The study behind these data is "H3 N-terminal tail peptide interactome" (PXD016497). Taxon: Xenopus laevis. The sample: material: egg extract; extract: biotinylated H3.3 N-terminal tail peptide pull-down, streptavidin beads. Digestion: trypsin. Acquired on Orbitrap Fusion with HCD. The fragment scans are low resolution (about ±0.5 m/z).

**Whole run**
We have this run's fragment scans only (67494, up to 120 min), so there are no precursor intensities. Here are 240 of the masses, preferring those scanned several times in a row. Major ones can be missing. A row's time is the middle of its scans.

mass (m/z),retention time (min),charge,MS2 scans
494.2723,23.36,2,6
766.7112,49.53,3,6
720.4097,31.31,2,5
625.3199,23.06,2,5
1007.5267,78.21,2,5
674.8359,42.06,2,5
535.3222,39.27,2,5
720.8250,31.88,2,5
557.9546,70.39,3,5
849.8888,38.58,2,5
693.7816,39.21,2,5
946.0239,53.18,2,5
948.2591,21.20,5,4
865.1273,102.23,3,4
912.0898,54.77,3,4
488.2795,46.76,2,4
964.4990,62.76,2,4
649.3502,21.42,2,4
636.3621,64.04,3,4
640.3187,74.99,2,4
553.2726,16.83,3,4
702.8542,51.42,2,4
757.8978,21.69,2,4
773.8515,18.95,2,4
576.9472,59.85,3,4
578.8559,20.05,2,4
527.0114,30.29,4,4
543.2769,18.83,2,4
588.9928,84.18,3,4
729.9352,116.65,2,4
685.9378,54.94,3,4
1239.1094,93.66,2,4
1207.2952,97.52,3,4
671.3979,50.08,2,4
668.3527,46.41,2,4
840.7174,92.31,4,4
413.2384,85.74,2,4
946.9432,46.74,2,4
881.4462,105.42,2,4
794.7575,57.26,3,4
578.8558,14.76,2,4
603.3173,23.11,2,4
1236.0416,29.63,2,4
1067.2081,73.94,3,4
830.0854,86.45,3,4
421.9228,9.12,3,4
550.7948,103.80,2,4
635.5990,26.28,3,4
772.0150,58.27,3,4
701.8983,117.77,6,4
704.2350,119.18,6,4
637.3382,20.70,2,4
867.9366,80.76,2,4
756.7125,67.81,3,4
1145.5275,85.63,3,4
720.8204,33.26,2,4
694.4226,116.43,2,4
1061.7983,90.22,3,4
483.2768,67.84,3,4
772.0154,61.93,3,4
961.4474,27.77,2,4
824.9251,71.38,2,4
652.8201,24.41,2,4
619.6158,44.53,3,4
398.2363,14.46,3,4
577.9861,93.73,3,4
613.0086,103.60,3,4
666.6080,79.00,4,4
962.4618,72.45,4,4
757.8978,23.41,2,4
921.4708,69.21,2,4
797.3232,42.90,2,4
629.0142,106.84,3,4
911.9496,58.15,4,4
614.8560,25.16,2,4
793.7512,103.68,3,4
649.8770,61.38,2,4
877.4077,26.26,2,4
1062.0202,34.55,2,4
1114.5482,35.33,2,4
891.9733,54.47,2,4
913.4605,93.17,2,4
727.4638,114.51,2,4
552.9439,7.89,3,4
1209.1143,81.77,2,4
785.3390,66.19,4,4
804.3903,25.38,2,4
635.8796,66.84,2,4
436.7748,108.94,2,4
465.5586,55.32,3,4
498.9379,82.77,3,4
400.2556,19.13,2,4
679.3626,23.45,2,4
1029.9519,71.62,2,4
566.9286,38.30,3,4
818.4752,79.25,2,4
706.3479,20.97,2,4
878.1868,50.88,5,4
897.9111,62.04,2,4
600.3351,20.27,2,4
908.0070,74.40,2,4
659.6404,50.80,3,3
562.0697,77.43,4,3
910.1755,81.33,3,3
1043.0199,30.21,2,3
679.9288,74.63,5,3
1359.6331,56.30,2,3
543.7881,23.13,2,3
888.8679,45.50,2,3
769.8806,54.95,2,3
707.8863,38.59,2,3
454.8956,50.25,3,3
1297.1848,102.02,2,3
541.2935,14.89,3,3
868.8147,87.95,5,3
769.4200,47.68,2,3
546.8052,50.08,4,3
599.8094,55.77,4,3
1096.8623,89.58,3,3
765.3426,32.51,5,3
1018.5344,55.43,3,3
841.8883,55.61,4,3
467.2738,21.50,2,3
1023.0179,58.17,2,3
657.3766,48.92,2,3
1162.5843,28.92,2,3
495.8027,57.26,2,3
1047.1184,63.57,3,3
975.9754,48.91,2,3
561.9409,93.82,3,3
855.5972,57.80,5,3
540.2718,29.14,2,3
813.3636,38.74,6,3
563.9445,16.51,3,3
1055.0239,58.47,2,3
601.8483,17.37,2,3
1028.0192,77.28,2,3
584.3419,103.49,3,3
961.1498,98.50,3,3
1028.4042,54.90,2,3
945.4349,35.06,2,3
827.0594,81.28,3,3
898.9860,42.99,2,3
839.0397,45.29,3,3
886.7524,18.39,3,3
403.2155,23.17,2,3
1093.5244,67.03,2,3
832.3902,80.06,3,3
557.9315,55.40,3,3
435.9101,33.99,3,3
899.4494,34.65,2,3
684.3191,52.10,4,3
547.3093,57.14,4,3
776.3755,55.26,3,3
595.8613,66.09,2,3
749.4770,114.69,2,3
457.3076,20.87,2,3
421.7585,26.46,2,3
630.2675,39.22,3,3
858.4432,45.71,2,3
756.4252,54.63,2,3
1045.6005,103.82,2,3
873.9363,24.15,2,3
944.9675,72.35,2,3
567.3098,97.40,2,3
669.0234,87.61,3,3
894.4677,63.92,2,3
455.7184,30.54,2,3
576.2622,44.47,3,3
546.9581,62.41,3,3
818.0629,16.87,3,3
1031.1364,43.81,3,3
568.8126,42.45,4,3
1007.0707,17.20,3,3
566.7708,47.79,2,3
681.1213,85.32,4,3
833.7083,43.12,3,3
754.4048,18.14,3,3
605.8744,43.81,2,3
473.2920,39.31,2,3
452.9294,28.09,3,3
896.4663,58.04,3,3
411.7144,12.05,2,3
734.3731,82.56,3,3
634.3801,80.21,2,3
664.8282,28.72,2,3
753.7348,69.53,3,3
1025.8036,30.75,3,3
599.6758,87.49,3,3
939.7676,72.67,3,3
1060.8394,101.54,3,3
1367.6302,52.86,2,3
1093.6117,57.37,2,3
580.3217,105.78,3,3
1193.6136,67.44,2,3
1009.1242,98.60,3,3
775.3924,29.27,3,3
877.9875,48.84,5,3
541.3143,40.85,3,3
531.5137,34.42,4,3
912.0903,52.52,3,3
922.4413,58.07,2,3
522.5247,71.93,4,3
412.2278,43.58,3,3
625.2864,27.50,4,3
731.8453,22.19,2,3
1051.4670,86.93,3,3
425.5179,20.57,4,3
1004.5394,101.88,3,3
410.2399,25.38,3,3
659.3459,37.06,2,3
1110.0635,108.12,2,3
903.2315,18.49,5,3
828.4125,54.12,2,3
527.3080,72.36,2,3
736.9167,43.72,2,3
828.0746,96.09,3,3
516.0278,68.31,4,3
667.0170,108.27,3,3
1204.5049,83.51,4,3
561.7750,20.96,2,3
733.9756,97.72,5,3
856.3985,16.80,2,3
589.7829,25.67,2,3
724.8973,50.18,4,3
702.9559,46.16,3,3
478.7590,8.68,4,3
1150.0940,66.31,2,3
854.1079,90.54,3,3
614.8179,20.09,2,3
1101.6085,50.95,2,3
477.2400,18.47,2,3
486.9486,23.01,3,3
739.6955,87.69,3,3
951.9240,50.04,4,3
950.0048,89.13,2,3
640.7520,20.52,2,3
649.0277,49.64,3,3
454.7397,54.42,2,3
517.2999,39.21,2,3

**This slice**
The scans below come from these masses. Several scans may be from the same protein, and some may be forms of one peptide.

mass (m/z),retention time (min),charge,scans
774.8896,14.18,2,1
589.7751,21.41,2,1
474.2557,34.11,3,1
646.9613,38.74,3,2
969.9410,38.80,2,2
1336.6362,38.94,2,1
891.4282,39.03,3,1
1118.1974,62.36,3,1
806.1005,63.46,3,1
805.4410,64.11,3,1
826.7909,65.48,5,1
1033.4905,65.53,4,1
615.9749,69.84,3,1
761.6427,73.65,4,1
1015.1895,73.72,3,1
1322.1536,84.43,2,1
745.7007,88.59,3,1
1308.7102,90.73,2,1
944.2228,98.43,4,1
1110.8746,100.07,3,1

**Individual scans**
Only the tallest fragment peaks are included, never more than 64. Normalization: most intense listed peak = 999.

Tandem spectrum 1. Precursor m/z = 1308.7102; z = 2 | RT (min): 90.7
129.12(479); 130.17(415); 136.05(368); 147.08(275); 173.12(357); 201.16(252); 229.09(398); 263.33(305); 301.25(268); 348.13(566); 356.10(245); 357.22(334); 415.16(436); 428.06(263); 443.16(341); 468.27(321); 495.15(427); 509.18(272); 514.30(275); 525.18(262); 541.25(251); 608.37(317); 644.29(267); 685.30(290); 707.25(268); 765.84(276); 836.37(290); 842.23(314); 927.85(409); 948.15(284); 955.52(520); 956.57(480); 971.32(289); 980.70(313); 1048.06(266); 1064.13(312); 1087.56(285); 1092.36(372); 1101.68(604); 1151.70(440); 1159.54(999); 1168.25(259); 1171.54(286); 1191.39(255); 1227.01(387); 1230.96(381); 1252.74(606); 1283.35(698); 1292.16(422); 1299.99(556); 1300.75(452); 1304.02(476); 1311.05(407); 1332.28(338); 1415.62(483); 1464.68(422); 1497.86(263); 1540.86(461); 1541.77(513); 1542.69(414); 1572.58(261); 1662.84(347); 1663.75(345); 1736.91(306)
Ion assignments:
  129.12 y1-H2O
  147.08 y1
  415.16 b3
  495.15 y5
  608.37 y6
  707.25 y7
  765.84 y14-H2O++
  836.37 y8
  842.23 b7
  955.52 b8
  980.70 y18++
  1092.36 y10
  1101.68 y20++
  1159.54 y21++
  1299.99 p-H2O++
Proposed peptide: IWDLEGKIIVDELKQEVISSSSK (99%)
Source protein: Small ribosomal subunit protein RACK1 (rack1.L, Q8AVP6)

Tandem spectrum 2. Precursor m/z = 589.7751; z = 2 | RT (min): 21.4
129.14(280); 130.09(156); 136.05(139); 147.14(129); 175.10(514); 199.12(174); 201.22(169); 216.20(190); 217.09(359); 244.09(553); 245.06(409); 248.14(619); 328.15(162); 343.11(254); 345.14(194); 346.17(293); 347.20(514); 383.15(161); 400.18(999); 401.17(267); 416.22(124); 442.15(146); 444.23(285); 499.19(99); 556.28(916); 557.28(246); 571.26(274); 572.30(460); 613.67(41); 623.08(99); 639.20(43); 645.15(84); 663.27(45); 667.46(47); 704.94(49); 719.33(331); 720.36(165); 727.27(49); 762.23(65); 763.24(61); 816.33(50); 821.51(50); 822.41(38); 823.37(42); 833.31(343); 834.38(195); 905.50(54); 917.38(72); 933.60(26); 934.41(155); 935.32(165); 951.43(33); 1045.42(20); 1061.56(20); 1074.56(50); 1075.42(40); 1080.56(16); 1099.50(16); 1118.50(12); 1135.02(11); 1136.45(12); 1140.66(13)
Ion assignments:
  136.05 immonium Y
  175.10 y1
  217.09 a2
  328.15 b3-H2O
  346.17 b3
  383.15 y3-NH3
  400.18 y3
  401.17 y3 isotope
  442.15 b4-H2O
  499.19 y4
  556.28 y5
  557.28 y5 isotope
  623.08 b5
  663.27 b6-NH3
  719.33 y6
  720.36 y6 isotope
  762.23 b7-NH3
  816.33 y7-NH3
  833.31 y7
  834.38 y7 isotope
  917.38 y8-NH3
  934.41 y8
  1045.42 y9-H2O
Proposed peptide: DETNYGVPQR (99%)
Source protein: Small ribosomal subunit protein RACK1 (rack1.L, Q8AVP6)

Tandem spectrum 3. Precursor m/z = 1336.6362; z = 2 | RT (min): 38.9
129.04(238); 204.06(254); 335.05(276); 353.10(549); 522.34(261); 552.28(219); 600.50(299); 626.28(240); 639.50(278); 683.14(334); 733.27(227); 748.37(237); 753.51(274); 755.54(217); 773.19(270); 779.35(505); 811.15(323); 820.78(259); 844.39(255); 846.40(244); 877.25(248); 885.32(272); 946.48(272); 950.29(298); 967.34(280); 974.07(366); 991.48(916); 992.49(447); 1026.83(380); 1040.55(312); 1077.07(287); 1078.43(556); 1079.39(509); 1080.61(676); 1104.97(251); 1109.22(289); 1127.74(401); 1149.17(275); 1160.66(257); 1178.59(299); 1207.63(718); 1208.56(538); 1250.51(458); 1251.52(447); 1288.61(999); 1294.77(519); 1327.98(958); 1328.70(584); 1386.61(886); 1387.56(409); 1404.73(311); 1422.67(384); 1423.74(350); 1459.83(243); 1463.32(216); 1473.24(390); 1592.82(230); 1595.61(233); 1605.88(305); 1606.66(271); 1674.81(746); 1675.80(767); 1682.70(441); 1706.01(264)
Ion assignments:
  129.04 y1-H2O
  204.06 y2
  335.05 b3-H2O
  353.10 b3
  522.34 y6
  748.37 b14++
  779.35 y9
  844.39 y18-H2O++
  950.29 b9-NH3
  967.34 b9
  991.48 y11
  992.49 y11 isotope
  1078.43 y12
  1080.61 b10
  1127.74 b22++
  1160.66 y24++
  1327.98 p-H2O++
  1592.82 y17
  1706.01 y18
Proposed peptide: TNHIGHSGYLNTVTVSPDGSLCASGGK (90%)
Source protein: Small ribosomal subunit protein RACK1 (rack1.L, Q8AVP6)

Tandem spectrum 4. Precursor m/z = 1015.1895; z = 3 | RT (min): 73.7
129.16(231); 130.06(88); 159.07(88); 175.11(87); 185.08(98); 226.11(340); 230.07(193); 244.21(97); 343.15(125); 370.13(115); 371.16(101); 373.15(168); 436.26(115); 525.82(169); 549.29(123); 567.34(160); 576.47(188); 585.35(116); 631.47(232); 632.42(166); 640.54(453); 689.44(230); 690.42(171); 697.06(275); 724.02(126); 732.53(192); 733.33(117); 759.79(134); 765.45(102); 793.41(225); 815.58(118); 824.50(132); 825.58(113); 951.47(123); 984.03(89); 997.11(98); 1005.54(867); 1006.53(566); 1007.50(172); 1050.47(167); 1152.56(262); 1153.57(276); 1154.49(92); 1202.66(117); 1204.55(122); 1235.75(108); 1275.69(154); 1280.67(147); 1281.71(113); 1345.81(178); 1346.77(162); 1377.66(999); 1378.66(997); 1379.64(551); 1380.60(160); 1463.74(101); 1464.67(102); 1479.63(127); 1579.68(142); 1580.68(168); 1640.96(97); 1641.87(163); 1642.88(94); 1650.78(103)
Ion assignments:
  175.11 y1
  244.21 a3 or y2-H2O
  436.26 y4
  525.82 b10++
  549.29 y5
  576.47 b11++
  640.54 b12++
  689.44 y12++
  697.06 b13++
  732.53 b14++
  765.45 b8
  793.41 y7
  824.50 b16-H2O++
  951.47 b9
  997.11 y18++
  1005.54 y9
  1006.53 y9 isotope
  1050.47 b10
  1152.56 y10
  1280.67 y11
  1281.71 y11 isotope
  1377.66 y12
  1378.66 y12 isotope
  1463.74 b14
  1464.67 b14 isotope
  1579.68 y14
  1580.68 y14 isotope
  1650.78 y15
Proposed peptide: GTLKGHNGWVTQIATTPQFPDMILSSSR picked at isotope +1 (99%)
Source protein: Small ribosomal subunit protein RACK1 (rack1.L, Q8AVP6)

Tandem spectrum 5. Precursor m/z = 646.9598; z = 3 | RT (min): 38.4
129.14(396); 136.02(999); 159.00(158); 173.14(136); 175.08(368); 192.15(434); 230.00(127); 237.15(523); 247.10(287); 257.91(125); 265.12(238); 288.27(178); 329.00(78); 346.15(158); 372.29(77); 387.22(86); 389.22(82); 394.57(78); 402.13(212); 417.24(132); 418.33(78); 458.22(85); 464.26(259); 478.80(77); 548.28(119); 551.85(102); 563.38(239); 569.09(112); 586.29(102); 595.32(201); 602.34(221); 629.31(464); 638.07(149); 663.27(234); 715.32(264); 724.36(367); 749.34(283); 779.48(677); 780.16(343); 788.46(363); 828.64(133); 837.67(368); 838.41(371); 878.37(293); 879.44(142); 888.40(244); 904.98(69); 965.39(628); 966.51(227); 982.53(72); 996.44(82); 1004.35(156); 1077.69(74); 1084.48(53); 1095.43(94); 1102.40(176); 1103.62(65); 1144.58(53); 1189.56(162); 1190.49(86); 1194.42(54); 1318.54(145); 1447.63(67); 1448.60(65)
Ion assignments:
  136.02 immonium Y
  159.00 immonium W
  175.08 y1
  237.15 a2
  247.10 b2-H2O
  265.12 b2
  346.15 b3-H2O
  464.26 y4
  478.80 b8-H2O++
  551.85 y9++
  563.38 y5
  586.29 y10-H2O++
  595.32 y10++
  715.32 y12-H2O++
  724.36 y12++
  749.34 y6
  779.48 y13-H2O++
  788.46 y13++
  837.67 y14++
  878.37 y7
  879.44 y7 isotope
  888.40 y15++
  965.39 y8
  966.51 y8 isotope
  1084.48 y9-H2O
  1102.40 y9
  1189.56 y10
  1318.54 y11
  1447.63 y12
  1448.60 y12 isotope
Proposed peptide: YTVQEESHSEWVSCVR (99%)
Source protein: Small ribosomal subunit protein RACK1 (rack1.L, Q8AVP6)

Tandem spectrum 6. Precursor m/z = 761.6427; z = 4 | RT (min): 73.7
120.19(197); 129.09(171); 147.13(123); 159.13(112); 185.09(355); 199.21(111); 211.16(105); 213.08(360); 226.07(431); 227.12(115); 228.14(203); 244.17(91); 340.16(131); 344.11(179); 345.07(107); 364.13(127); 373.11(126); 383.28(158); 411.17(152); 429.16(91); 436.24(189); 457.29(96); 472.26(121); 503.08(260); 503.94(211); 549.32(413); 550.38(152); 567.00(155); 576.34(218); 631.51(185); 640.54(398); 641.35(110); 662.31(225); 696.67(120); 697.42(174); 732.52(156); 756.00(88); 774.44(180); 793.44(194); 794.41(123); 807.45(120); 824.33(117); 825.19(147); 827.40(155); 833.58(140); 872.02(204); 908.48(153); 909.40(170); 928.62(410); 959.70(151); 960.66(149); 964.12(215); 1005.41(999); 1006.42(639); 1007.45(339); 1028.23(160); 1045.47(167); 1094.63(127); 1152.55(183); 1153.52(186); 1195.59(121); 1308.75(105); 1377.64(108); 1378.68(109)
Ion assignments:
  120.19 immonium F
  159.13 immonium W
  244.17 a3 or y2-H2O
  383.28 b8++ or b4-NH3
  436.24 y4
  457.29 b5
  549.32 y5
  550.38 y5 isotope
  576.34 b6-H2O or b11++
  640.54 b12++
  662.31 y6
  732.52 b14++
  793.44 y7
  794.41 y7 isotope
  833.58 b16++
  908.48 y8
  1005.41 y9
  1006.42 y9 isotope
  1152.55 y10
  1377.64 y12
  1378.68 y12 isotope
Proposed peptide: GTLKGHNGWVTQIATTPQFPDMILSSSR picked at isotope +1 (95%)
Source protein: Small ribosomal subunit protein RACK1 (rack1.L, Q8AVP6)

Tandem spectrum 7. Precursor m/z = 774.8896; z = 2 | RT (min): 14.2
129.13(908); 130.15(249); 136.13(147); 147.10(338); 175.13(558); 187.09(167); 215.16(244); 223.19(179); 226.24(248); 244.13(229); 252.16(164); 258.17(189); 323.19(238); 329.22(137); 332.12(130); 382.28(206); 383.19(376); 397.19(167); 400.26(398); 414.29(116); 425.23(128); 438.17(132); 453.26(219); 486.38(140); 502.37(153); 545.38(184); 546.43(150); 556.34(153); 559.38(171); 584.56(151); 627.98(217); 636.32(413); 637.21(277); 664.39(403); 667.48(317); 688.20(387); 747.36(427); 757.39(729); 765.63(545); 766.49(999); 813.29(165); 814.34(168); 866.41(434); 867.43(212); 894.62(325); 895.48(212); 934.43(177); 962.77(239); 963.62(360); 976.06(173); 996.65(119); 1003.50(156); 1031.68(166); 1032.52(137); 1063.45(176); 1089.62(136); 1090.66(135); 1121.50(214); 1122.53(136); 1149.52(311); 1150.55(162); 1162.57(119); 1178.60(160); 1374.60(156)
Relative to scan 2, the neutral mass is about 370.23 Da heavier. Recurring here: that scan's y1, y3, y5 and y8.
Ion assignments:
  136.13 immonium Y
  175.13 y1
  187.09 a2
  215.16 b2
  382.28 y3-H2O
  400.26 y3
  486.38 b4
  556.34 y5
  765.63 p-H2O++
  813.29 b7-NH3
  934.43 y8
  1063.45 y9
  1149.52 b10
  1150.55 b10 isotope
  1178.60 y10
  1374.60 b12
Proposed peptide: LTRDETNYGVPQR (99%)
Source protein: Small ribosomal subunit protein RACK1 (rack1.L, Q8AVP6)

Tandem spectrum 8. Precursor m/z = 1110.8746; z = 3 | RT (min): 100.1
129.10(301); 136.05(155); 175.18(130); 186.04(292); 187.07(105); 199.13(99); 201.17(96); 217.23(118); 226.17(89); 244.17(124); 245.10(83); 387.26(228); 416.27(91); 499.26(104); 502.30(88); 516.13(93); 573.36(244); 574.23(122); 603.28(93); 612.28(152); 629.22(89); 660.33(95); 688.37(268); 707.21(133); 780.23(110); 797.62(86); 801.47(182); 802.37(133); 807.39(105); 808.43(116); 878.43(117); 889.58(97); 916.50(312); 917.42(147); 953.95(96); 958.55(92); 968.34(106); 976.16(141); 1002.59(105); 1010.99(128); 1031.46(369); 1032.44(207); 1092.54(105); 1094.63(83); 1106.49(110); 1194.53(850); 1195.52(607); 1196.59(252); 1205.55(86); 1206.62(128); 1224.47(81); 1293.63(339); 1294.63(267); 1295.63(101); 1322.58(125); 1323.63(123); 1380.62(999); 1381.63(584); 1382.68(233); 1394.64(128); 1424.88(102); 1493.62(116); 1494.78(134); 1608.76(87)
Ion assignments:
  136.05 immonium Y
  175.18 y1
  387.26 y3
  416.27 b4
  502.30 y4
  573.36 y5
  574.23 y5 isotope
  612.28 b11++
  660.33 b6
  688.37 y6
  801.47 y7
  807.39 b7
  916.50 y8
  917.42 y8 isotope
  976.16 b18++
  1031.46 y9
  1032.44 y9 isotope
  1194.53 y10
  1195.52 y10 isotope
  1205.55 b11-H2O
  1206.62 b11-NH3
  1293.63 y11
  1294.63 y11 isotope
  1322.58 b12 or b24++
  1380.62 y12
  1381.63 y12 isotope
  1493.62 y13
  1494.78 y13 isotope
Proposed peptide: TEGKPFFSLDTVANSENISVYDDIDADVLR (99%)
Source protein: ATP synthase subunit gamma (atp5f1c.L, Q6INB6)

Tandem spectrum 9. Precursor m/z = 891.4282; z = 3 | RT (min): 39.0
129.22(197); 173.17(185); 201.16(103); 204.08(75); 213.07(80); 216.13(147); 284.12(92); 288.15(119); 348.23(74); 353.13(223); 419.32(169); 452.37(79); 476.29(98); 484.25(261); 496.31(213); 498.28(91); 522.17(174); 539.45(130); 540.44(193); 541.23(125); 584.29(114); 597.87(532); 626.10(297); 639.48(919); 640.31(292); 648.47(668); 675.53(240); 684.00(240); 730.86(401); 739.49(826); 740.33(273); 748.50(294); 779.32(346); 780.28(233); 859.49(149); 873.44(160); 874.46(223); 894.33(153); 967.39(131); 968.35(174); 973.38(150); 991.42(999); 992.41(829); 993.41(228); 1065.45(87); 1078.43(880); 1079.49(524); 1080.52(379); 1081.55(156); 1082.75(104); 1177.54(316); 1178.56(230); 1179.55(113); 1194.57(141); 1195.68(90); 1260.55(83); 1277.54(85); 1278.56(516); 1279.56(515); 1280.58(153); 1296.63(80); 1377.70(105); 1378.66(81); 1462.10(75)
The same neutral mass as scan 3, in a different charge state and at about the same time. The peaks in common include scan 3's b3, b9, b14++, y2, y6, y9, y11 and y12.
Ion assignments:
  204.08 y2
  216.13 b2
  348.23 y4
  353.13 b3
  419.32 y5
  484.25 b9++
  496.31 y11++
  522.17 y6
  597.87 b11++
  639.48 y14++ or b12-H2O++
  648.47 b12++
  739.49 b14-H2O++ or y16++
  748.50 b14++
  779.32 y9
  894.33 y10
  967.39 b9
  973.38 y11-H2O
  991.42 y11
  1078.43 y12
  1079.49 y12 isotope
  1177.54 y13
  1178.56 y13 isotope
  1194.57 b11
  1195.68 b11 isotope
  1260.55 y14-H2O
  1278.56 y14
  1279.56 y14 isotope
  1377.70 y15
  1378.66 y15 isotope
Proposed peptide: TNHIGHSGYLNTVTVSPDGSLCASGGK (99%)
Source protein: Small ribosomal subunit protein RACK1 (rack1.L, Q8AVP6)

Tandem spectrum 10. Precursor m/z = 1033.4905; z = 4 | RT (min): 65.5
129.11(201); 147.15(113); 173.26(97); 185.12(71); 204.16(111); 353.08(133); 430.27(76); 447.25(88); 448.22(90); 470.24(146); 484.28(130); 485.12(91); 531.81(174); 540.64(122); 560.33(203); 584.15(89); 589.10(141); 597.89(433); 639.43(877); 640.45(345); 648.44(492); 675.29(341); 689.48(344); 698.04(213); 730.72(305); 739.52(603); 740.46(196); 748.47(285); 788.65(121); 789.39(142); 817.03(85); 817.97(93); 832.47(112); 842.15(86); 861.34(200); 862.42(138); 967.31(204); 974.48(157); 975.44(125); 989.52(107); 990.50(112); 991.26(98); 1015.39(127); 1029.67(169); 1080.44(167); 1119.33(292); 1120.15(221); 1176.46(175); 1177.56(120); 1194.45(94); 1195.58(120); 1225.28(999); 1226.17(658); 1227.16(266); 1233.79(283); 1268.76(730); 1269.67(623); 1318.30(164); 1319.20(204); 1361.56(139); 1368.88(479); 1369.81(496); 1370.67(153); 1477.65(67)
Ion assignments:
  129.11 y1-H2O
  147.15 y1
  204.16 y2
  353.08 b3
  430.27 y4-NH3
  447.25 y4
  448.22 b4-H2O
  484.28 b9++
  540.64 b10++
  560.33 y5
  597.89 b11++
  648.44 b12++
  675.29 y6
  698.04 b13++
  748.47 b14++
  861.34 y7
  862.42 y7 isotope
  967.31 b9
  974.48 y8
  975.44 y8 isotope
  990.50 y19++
  1080.44 b10
  1176.46 y10 or y23++
  1194.45 b11
  1225.28 y24++
  1268.76 y25++
  1318.30 y26++
  1361.56 y12
  1368.88 y27++
Proposed peptide: TNHIGHSGYLNTVTVSPDGSLCASGGKDGQAMLWDLNEGK picked at isotope +1 (99%)
Source protein: Small ribosomal subunit protein RACK1 (rack1.L, Q8AVP6)

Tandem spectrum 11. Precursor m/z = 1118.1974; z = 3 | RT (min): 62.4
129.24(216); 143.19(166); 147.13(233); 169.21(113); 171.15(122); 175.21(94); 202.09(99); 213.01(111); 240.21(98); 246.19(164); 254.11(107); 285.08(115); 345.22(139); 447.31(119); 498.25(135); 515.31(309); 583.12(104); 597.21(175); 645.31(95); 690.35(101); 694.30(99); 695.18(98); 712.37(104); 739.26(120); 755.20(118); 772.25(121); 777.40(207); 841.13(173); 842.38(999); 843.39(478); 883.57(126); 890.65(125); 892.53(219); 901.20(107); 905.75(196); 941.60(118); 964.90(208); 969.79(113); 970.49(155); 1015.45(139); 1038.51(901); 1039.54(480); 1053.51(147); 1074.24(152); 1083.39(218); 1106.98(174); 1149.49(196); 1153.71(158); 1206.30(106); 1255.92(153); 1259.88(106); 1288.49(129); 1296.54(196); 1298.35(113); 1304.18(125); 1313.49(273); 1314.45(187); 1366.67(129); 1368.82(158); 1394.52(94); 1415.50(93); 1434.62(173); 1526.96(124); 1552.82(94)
Ion assignments:
  143.19 a2 or b3++
  147.13 y1
  171.15 b2
  246.19 y2
  285.08 b3
  345.22 y3
  515.31 y5
  841.13 y16++
  842.38 y8
  901.20 b16++
  905.75 y17++
  941.60 y9
  1038.51 y10
  1039.54 y10 isotope
  1074.24 y20-H2O++
  1083.39 y20++
  1255.92 y23++ or b23++
  1313.49 y24++
  1366.67 y13
  1434.62 y26++
  1552.82 y15
Proposed peptide: GLNSNNQDDDDLLEEKGEAEQPVPDDGIVVK (99%)
Source protein: Rho guanine nucleotide exchange factor 16 (arhgef16.L, A0A1L8FMK2)

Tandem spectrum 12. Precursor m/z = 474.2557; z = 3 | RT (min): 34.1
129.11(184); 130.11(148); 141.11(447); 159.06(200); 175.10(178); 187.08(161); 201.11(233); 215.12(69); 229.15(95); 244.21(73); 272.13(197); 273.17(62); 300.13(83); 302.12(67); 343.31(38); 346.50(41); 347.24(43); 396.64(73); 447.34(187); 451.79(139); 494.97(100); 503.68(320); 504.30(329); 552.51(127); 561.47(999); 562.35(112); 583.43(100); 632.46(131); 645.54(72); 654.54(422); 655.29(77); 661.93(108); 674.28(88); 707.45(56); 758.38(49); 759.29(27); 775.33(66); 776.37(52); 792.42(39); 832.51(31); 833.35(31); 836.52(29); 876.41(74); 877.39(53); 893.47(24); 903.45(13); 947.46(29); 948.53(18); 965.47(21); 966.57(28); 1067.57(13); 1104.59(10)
Ion assignments:
  159.06 immonium W
  175.10 y1
  272.13 a2
  300.13 b2
  346.50 y6++
  396.64 y7++
  447.34 y8++
  494.97 y9-H2O++ or b9++
  503.68 y9++
  552.51 y10-H2O++
  561.47 y10++
  654.54 y11++
  674.28 y6-NH3
  792.42 y7
  876.41 y8-NH3
  877.39 y8-NH3 isotope
  893.47 y8
Proposed peptide: LWDLTTGTTTRR (95%)
Source protein: Small ribosomal subunit protein RACK1 (rack1.L, Q8AVP6)

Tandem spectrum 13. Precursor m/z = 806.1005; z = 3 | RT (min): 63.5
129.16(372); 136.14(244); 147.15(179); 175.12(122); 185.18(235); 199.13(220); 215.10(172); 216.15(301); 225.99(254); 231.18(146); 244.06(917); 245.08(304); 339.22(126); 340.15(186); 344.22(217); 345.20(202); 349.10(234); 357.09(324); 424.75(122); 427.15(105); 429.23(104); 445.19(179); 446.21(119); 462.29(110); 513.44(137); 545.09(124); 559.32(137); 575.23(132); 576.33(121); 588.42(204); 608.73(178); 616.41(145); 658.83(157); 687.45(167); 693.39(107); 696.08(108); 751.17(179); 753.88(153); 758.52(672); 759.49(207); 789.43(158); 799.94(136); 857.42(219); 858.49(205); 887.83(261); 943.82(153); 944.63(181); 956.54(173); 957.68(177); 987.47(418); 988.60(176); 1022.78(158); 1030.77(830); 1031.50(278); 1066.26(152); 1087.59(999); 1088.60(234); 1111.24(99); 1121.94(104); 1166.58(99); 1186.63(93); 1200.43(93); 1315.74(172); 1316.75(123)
Ion assignments:
  175.12 y1
  216.15 a2
  225.99 b2-H2O
  244.06 b2
  339.22 b3-H2O
  340.15 b3-NH3
  357.09 b3
  427.15 b4-NH3
  429.23 y8++
  588.42 y5
  658.83 y12++ or y19+++
  687.45 y20+++
  751.17 y14++
  758.52 y7
  759.49 y7 isotope
  857.42 y8
  943.82 y18++ or b19++
  956.54 y9
  987.47 y19++
  1030.77 y20++
  1087.59 y10
  1088.60 y10 isotope
  1121.94 b22++
  1186.63 y11
  1315.74 y12
  1316.75 y12 isotope
Proposed peptide: NEISSLSNAGKEVMVVGIGDKLR (99%)
Source protein: a variant or close relative of ATP synthase subunit gamma (atp5f1c.L, Q6INB6)

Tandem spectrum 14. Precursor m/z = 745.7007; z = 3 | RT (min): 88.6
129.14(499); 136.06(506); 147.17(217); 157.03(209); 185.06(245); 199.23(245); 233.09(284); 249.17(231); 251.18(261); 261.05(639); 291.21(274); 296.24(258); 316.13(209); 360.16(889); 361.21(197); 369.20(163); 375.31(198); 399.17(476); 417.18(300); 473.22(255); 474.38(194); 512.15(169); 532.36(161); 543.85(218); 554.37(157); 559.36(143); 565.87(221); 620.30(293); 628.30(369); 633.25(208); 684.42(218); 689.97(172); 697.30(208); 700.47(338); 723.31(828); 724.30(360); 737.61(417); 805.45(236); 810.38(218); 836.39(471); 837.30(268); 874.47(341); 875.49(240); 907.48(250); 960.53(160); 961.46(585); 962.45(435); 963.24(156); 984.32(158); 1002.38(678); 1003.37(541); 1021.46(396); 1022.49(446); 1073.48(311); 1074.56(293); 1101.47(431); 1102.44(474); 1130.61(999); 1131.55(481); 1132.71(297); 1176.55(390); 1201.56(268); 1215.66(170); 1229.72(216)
Ion assignments:
  136.06 immonium Y
  157.03 y1-H2O
  233.09 b2-H2O
  251.18 b2
  369.20 y3-NH3
  473.22 y4
  620.30 y5
  628.30 b5
  700.47 b13++
  723.31 y6
  724.30 y6 isotope
  836.39 y7
  837.30 y7 isotope
  907.48 y8
  1002.38 b9
  1003.37 b9 isotope
  1021.46 y9
  1101.47 b10
Proposed peptide: HLYTLDSGDVINALCFSPNR (99%)
Source protein: Small ribosomal subunit protein RACK1 (rack1.L, Q8AVP6)

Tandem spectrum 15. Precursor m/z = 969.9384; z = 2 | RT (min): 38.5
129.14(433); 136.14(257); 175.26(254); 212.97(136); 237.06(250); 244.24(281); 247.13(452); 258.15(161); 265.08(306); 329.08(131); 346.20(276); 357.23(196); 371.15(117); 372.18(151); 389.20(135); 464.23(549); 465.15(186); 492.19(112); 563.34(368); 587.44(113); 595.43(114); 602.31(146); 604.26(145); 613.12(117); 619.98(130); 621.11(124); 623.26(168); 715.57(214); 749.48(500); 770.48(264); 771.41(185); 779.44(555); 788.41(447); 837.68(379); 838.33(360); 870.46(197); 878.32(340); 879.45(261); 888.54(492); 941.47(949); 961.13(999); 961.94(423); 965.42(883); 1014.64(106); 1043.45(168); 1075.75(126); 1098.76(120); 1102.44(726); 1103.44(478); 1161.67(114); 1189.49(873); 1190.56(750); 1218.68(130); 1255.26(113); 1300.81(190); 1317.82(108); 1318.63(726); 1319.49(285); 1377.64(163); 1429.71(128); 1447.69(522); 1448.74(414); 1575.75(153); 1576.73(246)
The same neutral mass as scan 5, in a different charge state and at about the same time. Recurring here: scan 5's y8, y9, y10, y10++, y11, y12, y13++ and y15++.
Ion assignments:
  175.26 y1
  237.06 a2
  247.13 b2-H2O
  265.08 b2
  346.20 b3-H2O
  464.23 y4
  465.15 y4 isotope
  492.19 b4
  563.34 y5
  595.43 y10++
  604.26 b5-NH3
  715.57 y12-H2O++
  749.48 y6
  788.41 y13++
  838.33 y14++
  878.32 y7
  888.54 y15++
  961.13 p-H2O++
  965.42 y8
  1043.45 b9-H2O
  1102.44 y9
  1103.44 y9 isotope
  1189.49 y10
  1318.63 y11
  1319.49 y11 isotope
  1429.71 y12-H2O
  1447.69 y12
  1448.74 y12 isotope
  1575.75 y13
Proposed peptide: YTVQEESHSEWVSCVR (99%)
Source protein: Small ribosomal subunit protein RACK1 (rack1.L, Q8AVP6)

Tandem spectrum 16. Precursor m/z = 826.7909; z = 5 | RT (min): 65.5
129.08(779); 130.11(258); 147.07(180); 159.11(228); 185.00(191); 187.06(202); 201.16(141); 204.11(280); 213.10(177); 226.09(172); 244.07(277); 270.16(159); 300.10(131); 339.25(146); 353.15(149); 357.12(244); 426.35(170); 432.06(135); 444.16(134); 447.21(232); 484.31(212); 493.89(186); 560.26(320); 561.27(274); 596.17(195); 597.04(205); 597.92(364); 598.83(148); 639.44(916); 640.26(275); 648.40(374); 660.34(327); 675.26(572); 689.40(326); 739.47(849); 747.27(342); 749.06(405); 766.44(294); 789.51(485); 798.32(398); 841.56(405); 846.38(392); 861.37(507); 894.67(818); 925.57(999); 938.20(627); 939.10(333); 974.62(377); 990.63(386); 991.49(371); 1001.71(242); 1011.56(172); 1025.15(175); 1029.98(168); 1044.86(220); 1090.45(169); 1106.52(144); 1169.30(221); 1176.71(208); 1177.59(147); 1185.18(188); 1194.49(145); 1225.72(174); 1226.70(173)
Against scan 9, the neutral mass is about 1457.66 Da heavier. Recurring here: scan 9's b3, b9++, b11, b11++, b12++ and y2.
Ion assignments:
  129.08 y1-H2O
  147.07 y1
  159.11 immonium W
  187.06 y2-NH3
  204.11 y2
  353.15 b3
  447.21 y4
  484.31 b9++
  560.26 y5
  597.92 b11++
  648.40 b12++
  660.34 b6
  675.26 y6
  747.27 b7
  798.32 b15++
  841.56 b16++
  846.38 y25+++
  861.37 y7
  974.62 y8
  990.63 y19++
  1090.45 y21++
  1176.71 y23++
  1194.49 b11
Proposed peptide: TNHIGHSGYLNTVTVSPDGSLCASGGKDGQAMLWDLNEGK (90%)
Source protein: Small ribosomal subunit protein RACK1 (rack1.L, Q8AVP6)

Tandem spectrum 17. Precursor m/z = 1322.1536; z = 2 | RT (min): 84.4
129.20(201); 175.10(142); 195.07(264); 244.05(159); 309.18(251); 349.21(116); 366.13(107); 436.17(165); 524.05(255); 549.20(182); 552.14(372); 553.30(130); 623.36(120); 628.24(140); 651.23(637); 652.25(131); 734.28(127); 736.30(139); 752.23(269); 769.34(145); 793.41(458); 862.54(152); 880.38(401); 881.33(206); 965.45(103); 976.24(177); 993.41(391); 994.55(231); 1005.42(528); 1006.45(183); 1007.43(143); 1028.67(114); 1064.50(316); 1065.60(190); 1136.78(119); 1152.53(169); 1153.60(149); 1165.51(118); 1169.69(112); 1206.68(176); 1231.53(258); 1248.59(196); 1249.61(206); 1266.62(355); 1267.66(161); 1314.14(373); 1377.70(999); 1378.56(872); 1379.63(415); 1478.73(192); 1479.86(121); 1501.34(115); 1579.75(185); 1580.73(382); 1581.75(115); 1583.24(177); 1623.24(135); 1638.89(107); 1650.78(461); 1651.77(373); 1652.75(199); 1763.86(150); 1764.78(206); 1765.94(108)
Ion assignments:
  175.10 y1
  195.07 b2
  244.05 y2-H2O
  309.18 b3
  349.21 y3
  366.13 b4
  436.17 y4
  549.20 y5
  552.14 b5
  553.30 b5 isotope
  623.36 a6
  651.23 b6
  652.25 b6 isotope
  734.28 b7-H2O
  752.23 b7
  793.41 y7
  880.38 b8
  881.33 b8 isotope
  965.45 a9
  993.41 b9
  994.55 b9 isotope
  1005.42 y9
  1006.45 y9 isotope
  1064.50 b10
  1065.60 b10 isotope
  1152.53 y10
  1153.60 y10 isotope
  1165.51 b11
  1248.59 b12-H2O
  1249.61 b12-NH3
  1266.62 b12
  1267.66 b12 isotope
  1314.14 p-NH3++
  1377.70 y12
  1378.56 y12 isotope
  1478.73 y13
  1479.86 y13 isotope
  1579.75 y14
  1638.89 b15
  1650.78 y15
  1651.77 y15 isotope
  1763.86 y16
Proposed peptide: GHNGWVTQIATTPQFPDMILSSSR (99%)
Source protein: Small ribosomal subunit protein RACK1 (rack1.L, Q8AVP6)

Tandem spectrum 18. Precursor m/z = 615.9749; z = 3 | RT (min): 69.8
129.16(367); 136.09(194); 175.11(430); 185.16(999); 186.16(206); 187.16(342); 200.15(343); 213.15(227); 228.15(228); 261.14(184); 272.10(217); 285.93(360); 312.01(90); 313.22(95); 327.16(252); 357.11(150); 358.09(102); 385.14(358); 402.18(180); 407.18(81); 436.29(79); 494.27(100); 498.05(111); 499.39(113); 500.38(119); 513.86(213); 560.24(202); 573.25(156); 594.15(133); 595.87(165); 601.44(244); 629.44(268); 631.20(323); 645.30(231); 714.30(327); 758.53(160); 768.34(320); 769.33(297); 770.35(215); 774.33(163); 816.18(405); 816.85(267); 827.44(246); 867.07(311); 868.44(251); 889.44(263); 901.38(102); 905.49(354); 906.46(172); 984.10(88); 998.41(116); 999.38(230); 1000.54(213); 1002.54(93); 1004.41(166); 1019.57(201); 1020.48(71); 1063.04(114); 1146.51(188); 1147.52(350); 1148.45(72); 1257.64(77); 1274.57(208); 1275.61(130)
Ion assignments:
  175.11 y1
  187.16 b3++
  272.10 y2
  385.14 y3
  573.25 a5
  601.44 b10++
  645.30 y5
  714.30 b6
  774.33 y6
  827.44 b7
  1019.57 y8
  1020.48 y8 isotope
Proposed peptide: KEDVELIMNEMEIPR (98%)
Source protein: Huntingtin interacting protein K S homeolog (hypk.S, Q66L26)

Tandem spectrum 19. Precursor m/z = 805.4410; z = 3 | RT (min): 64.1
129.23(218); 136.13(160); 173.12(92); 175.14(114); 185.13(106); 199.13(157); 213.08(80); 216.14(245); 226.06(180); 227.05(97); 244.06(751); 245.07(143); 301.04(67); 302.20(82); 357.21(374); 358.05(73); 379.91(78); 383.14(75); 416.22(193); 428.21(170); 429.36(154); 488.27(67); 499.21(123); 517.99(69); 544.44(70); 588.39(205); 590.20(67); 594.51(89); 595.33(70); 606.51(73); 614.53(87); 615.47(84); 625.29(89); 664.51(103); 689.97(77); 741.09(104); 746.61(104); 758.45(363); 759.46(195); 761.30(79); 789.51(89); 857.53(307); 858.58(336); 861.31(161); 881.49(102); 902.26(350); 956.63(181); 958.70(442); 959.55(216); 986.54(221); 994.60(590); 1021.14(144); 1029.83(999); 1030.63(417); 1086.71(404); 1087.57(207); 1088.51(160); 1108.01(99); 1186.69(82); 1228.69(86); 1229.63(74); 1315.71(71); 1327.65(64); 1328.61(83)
Ion assignments:
  175.14 y1
  216.14 a2
  226.06 b2-H2O
  244.06 b2
  357.21 b3
  358.05 b3 isotope
  379.91 y7++
  416.22 y3
  428.21 b4
  499.21 b5
  544.44 y10++
  588.39 y5
  664.51 b13++
  758.45 y7
  759.46 y7 isotope
  857.53 y8
  858.58 y16++
  902.26 y17++
  956.63 y9
  958.70 y18++
  1029.83 y20++
  1186.69 y11
  1228.69 b12
  1229.63 b12 isotope
  1315.71 y12
  1327.65 b13
Proposed peptide: NEIAALSNTGKEVMVVGIGDKLR (99%)
Source protein: ATP synthase subunit gamma (atp5f1c.L, Q6INB6)

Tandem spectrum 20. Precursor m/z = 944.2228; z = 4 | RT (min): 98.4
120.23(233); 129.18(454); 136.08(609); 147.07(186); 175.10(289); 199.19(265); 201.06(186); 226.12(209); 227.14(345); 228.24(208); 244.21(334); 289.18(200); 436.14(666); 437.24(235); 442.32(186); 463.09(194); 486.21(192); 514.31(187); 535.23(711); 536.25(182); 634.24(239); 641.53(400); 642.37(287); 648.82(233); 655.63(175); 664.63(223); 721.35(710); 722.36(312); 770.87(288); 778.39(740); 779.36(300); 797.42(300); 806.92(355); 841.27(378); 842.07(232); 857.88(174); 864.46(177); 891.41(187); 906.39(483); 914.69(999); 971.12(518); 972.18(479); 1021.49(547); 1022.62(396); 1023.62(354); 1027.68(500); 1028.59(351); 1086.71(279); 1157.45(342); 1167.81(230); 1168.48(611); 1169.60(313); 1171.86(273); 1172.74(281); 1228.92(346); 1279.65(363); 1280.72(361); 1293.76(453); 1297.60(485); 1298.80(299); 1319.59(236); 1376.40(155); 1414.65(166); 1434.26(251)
Ion assignments:
  136.08 immonium Y
  175.10 y1
  201.06 a2
  289.18 y2
  436.14 y3
  437.24 y3 isotope
  442.32 b4
  535.23 y4
  536.25 y4 isotope
  634.24 y5
  664.63 b13++
  721.35 y6
  722.36 y6 isotope
  770.87 b15++
  778.39 y7
  779.36 y7 isotope
  806.92 b16++
  906.39 y8
  914.69 b18++
  971.12 b19++
  1021.49 y9
  1022.62 y9 isotope
  1027.68 b20++
  1168.48 y10
  1169.60 y10 isotope
  1293.76 b25-H2O++
  1297.60 y11
  1376.40 b26++
Proposed peptide: EVGRKPPSFGDASIVASELLNSGYEFDQGSVVFNR picked at isotope +2 (98%)
Source protein: ATP synthase subunit gamma (atp5f1c.L, Q6INB6)

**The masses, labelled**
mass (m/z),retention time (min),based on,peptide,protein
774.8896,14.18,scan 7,LTRDETNYGVPQR,rack1.L
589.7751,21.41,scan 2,DETNYGVPQR,rack1.L
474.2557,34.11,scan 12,LWDLTTGTTTRR,rack1.L
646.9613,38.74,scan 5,YTVQEESHSEWVSCVR,rack1.L
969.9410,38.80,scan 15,YTVQEESHSEWVSCVR,rack1.L
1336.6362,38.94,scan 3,TNHIGHSGYLNTVTVSPDGSLCASGGK,rack1.L
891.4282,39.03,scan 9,TNHIGHSGYLNTVTVSPDGSLCASGGK,rack1.L
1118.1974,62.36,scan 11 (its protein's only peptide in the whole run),GLNSNNQDDDDLLEEKGEAEQPVPDDGIVVK,arhgef16.L (rests on one peptide)
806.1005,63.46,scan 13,NEISSLSNAGKEVMVVGIGDKLR,a variant or close relative of atp5f1c.L
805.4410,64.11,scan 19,NEIAALSNTGKEVMVVGIGDKLR,atp5f1c.L
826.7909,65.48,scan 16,TNHIGHSGYLNTVTVSPDGSLCASGGKDGQAMLWDLNEGK,rack1.L
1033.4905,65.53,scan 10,TNHIGHSGYLNTVTVSPDGSLCASGGKDGQAMLWDLNEGK picked at isotope +1,rack1.L
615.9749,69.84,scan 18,KEDVELIMNEMEIPR,hypk.S
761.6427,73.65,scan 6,GTLKGHNGWVTQIATTPQFPDMILSSSR picked at isotope +1,rack1.L
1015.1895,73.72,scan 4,GTLKGHNGWVTQIATTPQFPDMILSSSR picked at isotope +1,rack1.L
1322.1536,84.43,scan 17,GHNGWVTQIATTPQFPDMILSSSR,rack1.L
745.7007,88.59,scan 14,HLYTLDSGDVINALCFSPNR,rack1.L
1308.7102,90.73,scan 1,IWDLEGKIIVDELKQEVISSSSK,rack1.L
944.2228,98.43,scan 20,EVGRKPPSFGDASIVASELLNSGYEFDQGSVVFNR picked at isotope +2,atp5f1c.L
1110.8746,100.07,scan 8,TEGKPFFSLDTVANSENISVYDDIDADVLR,atp5f1c.L

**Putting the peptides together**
- Scans 1, 2, 3, 4, 5, 6, 7, 9, 10, 12, 14, 15, 16 and 17: 10 peptides of Small ribosomal subunit protein RACK1 (rack1.L, Q8AVP6). These scans cover residues 9-36, 45-57, 89-100, 140-155, 186-245 and 258-280 of its 317 residues.
- Scans 8, 13, 19 and 20: 4 peptides of ATP synthase subunit gamma (atp5f1c.L, Q6INB6) or of its close relatives.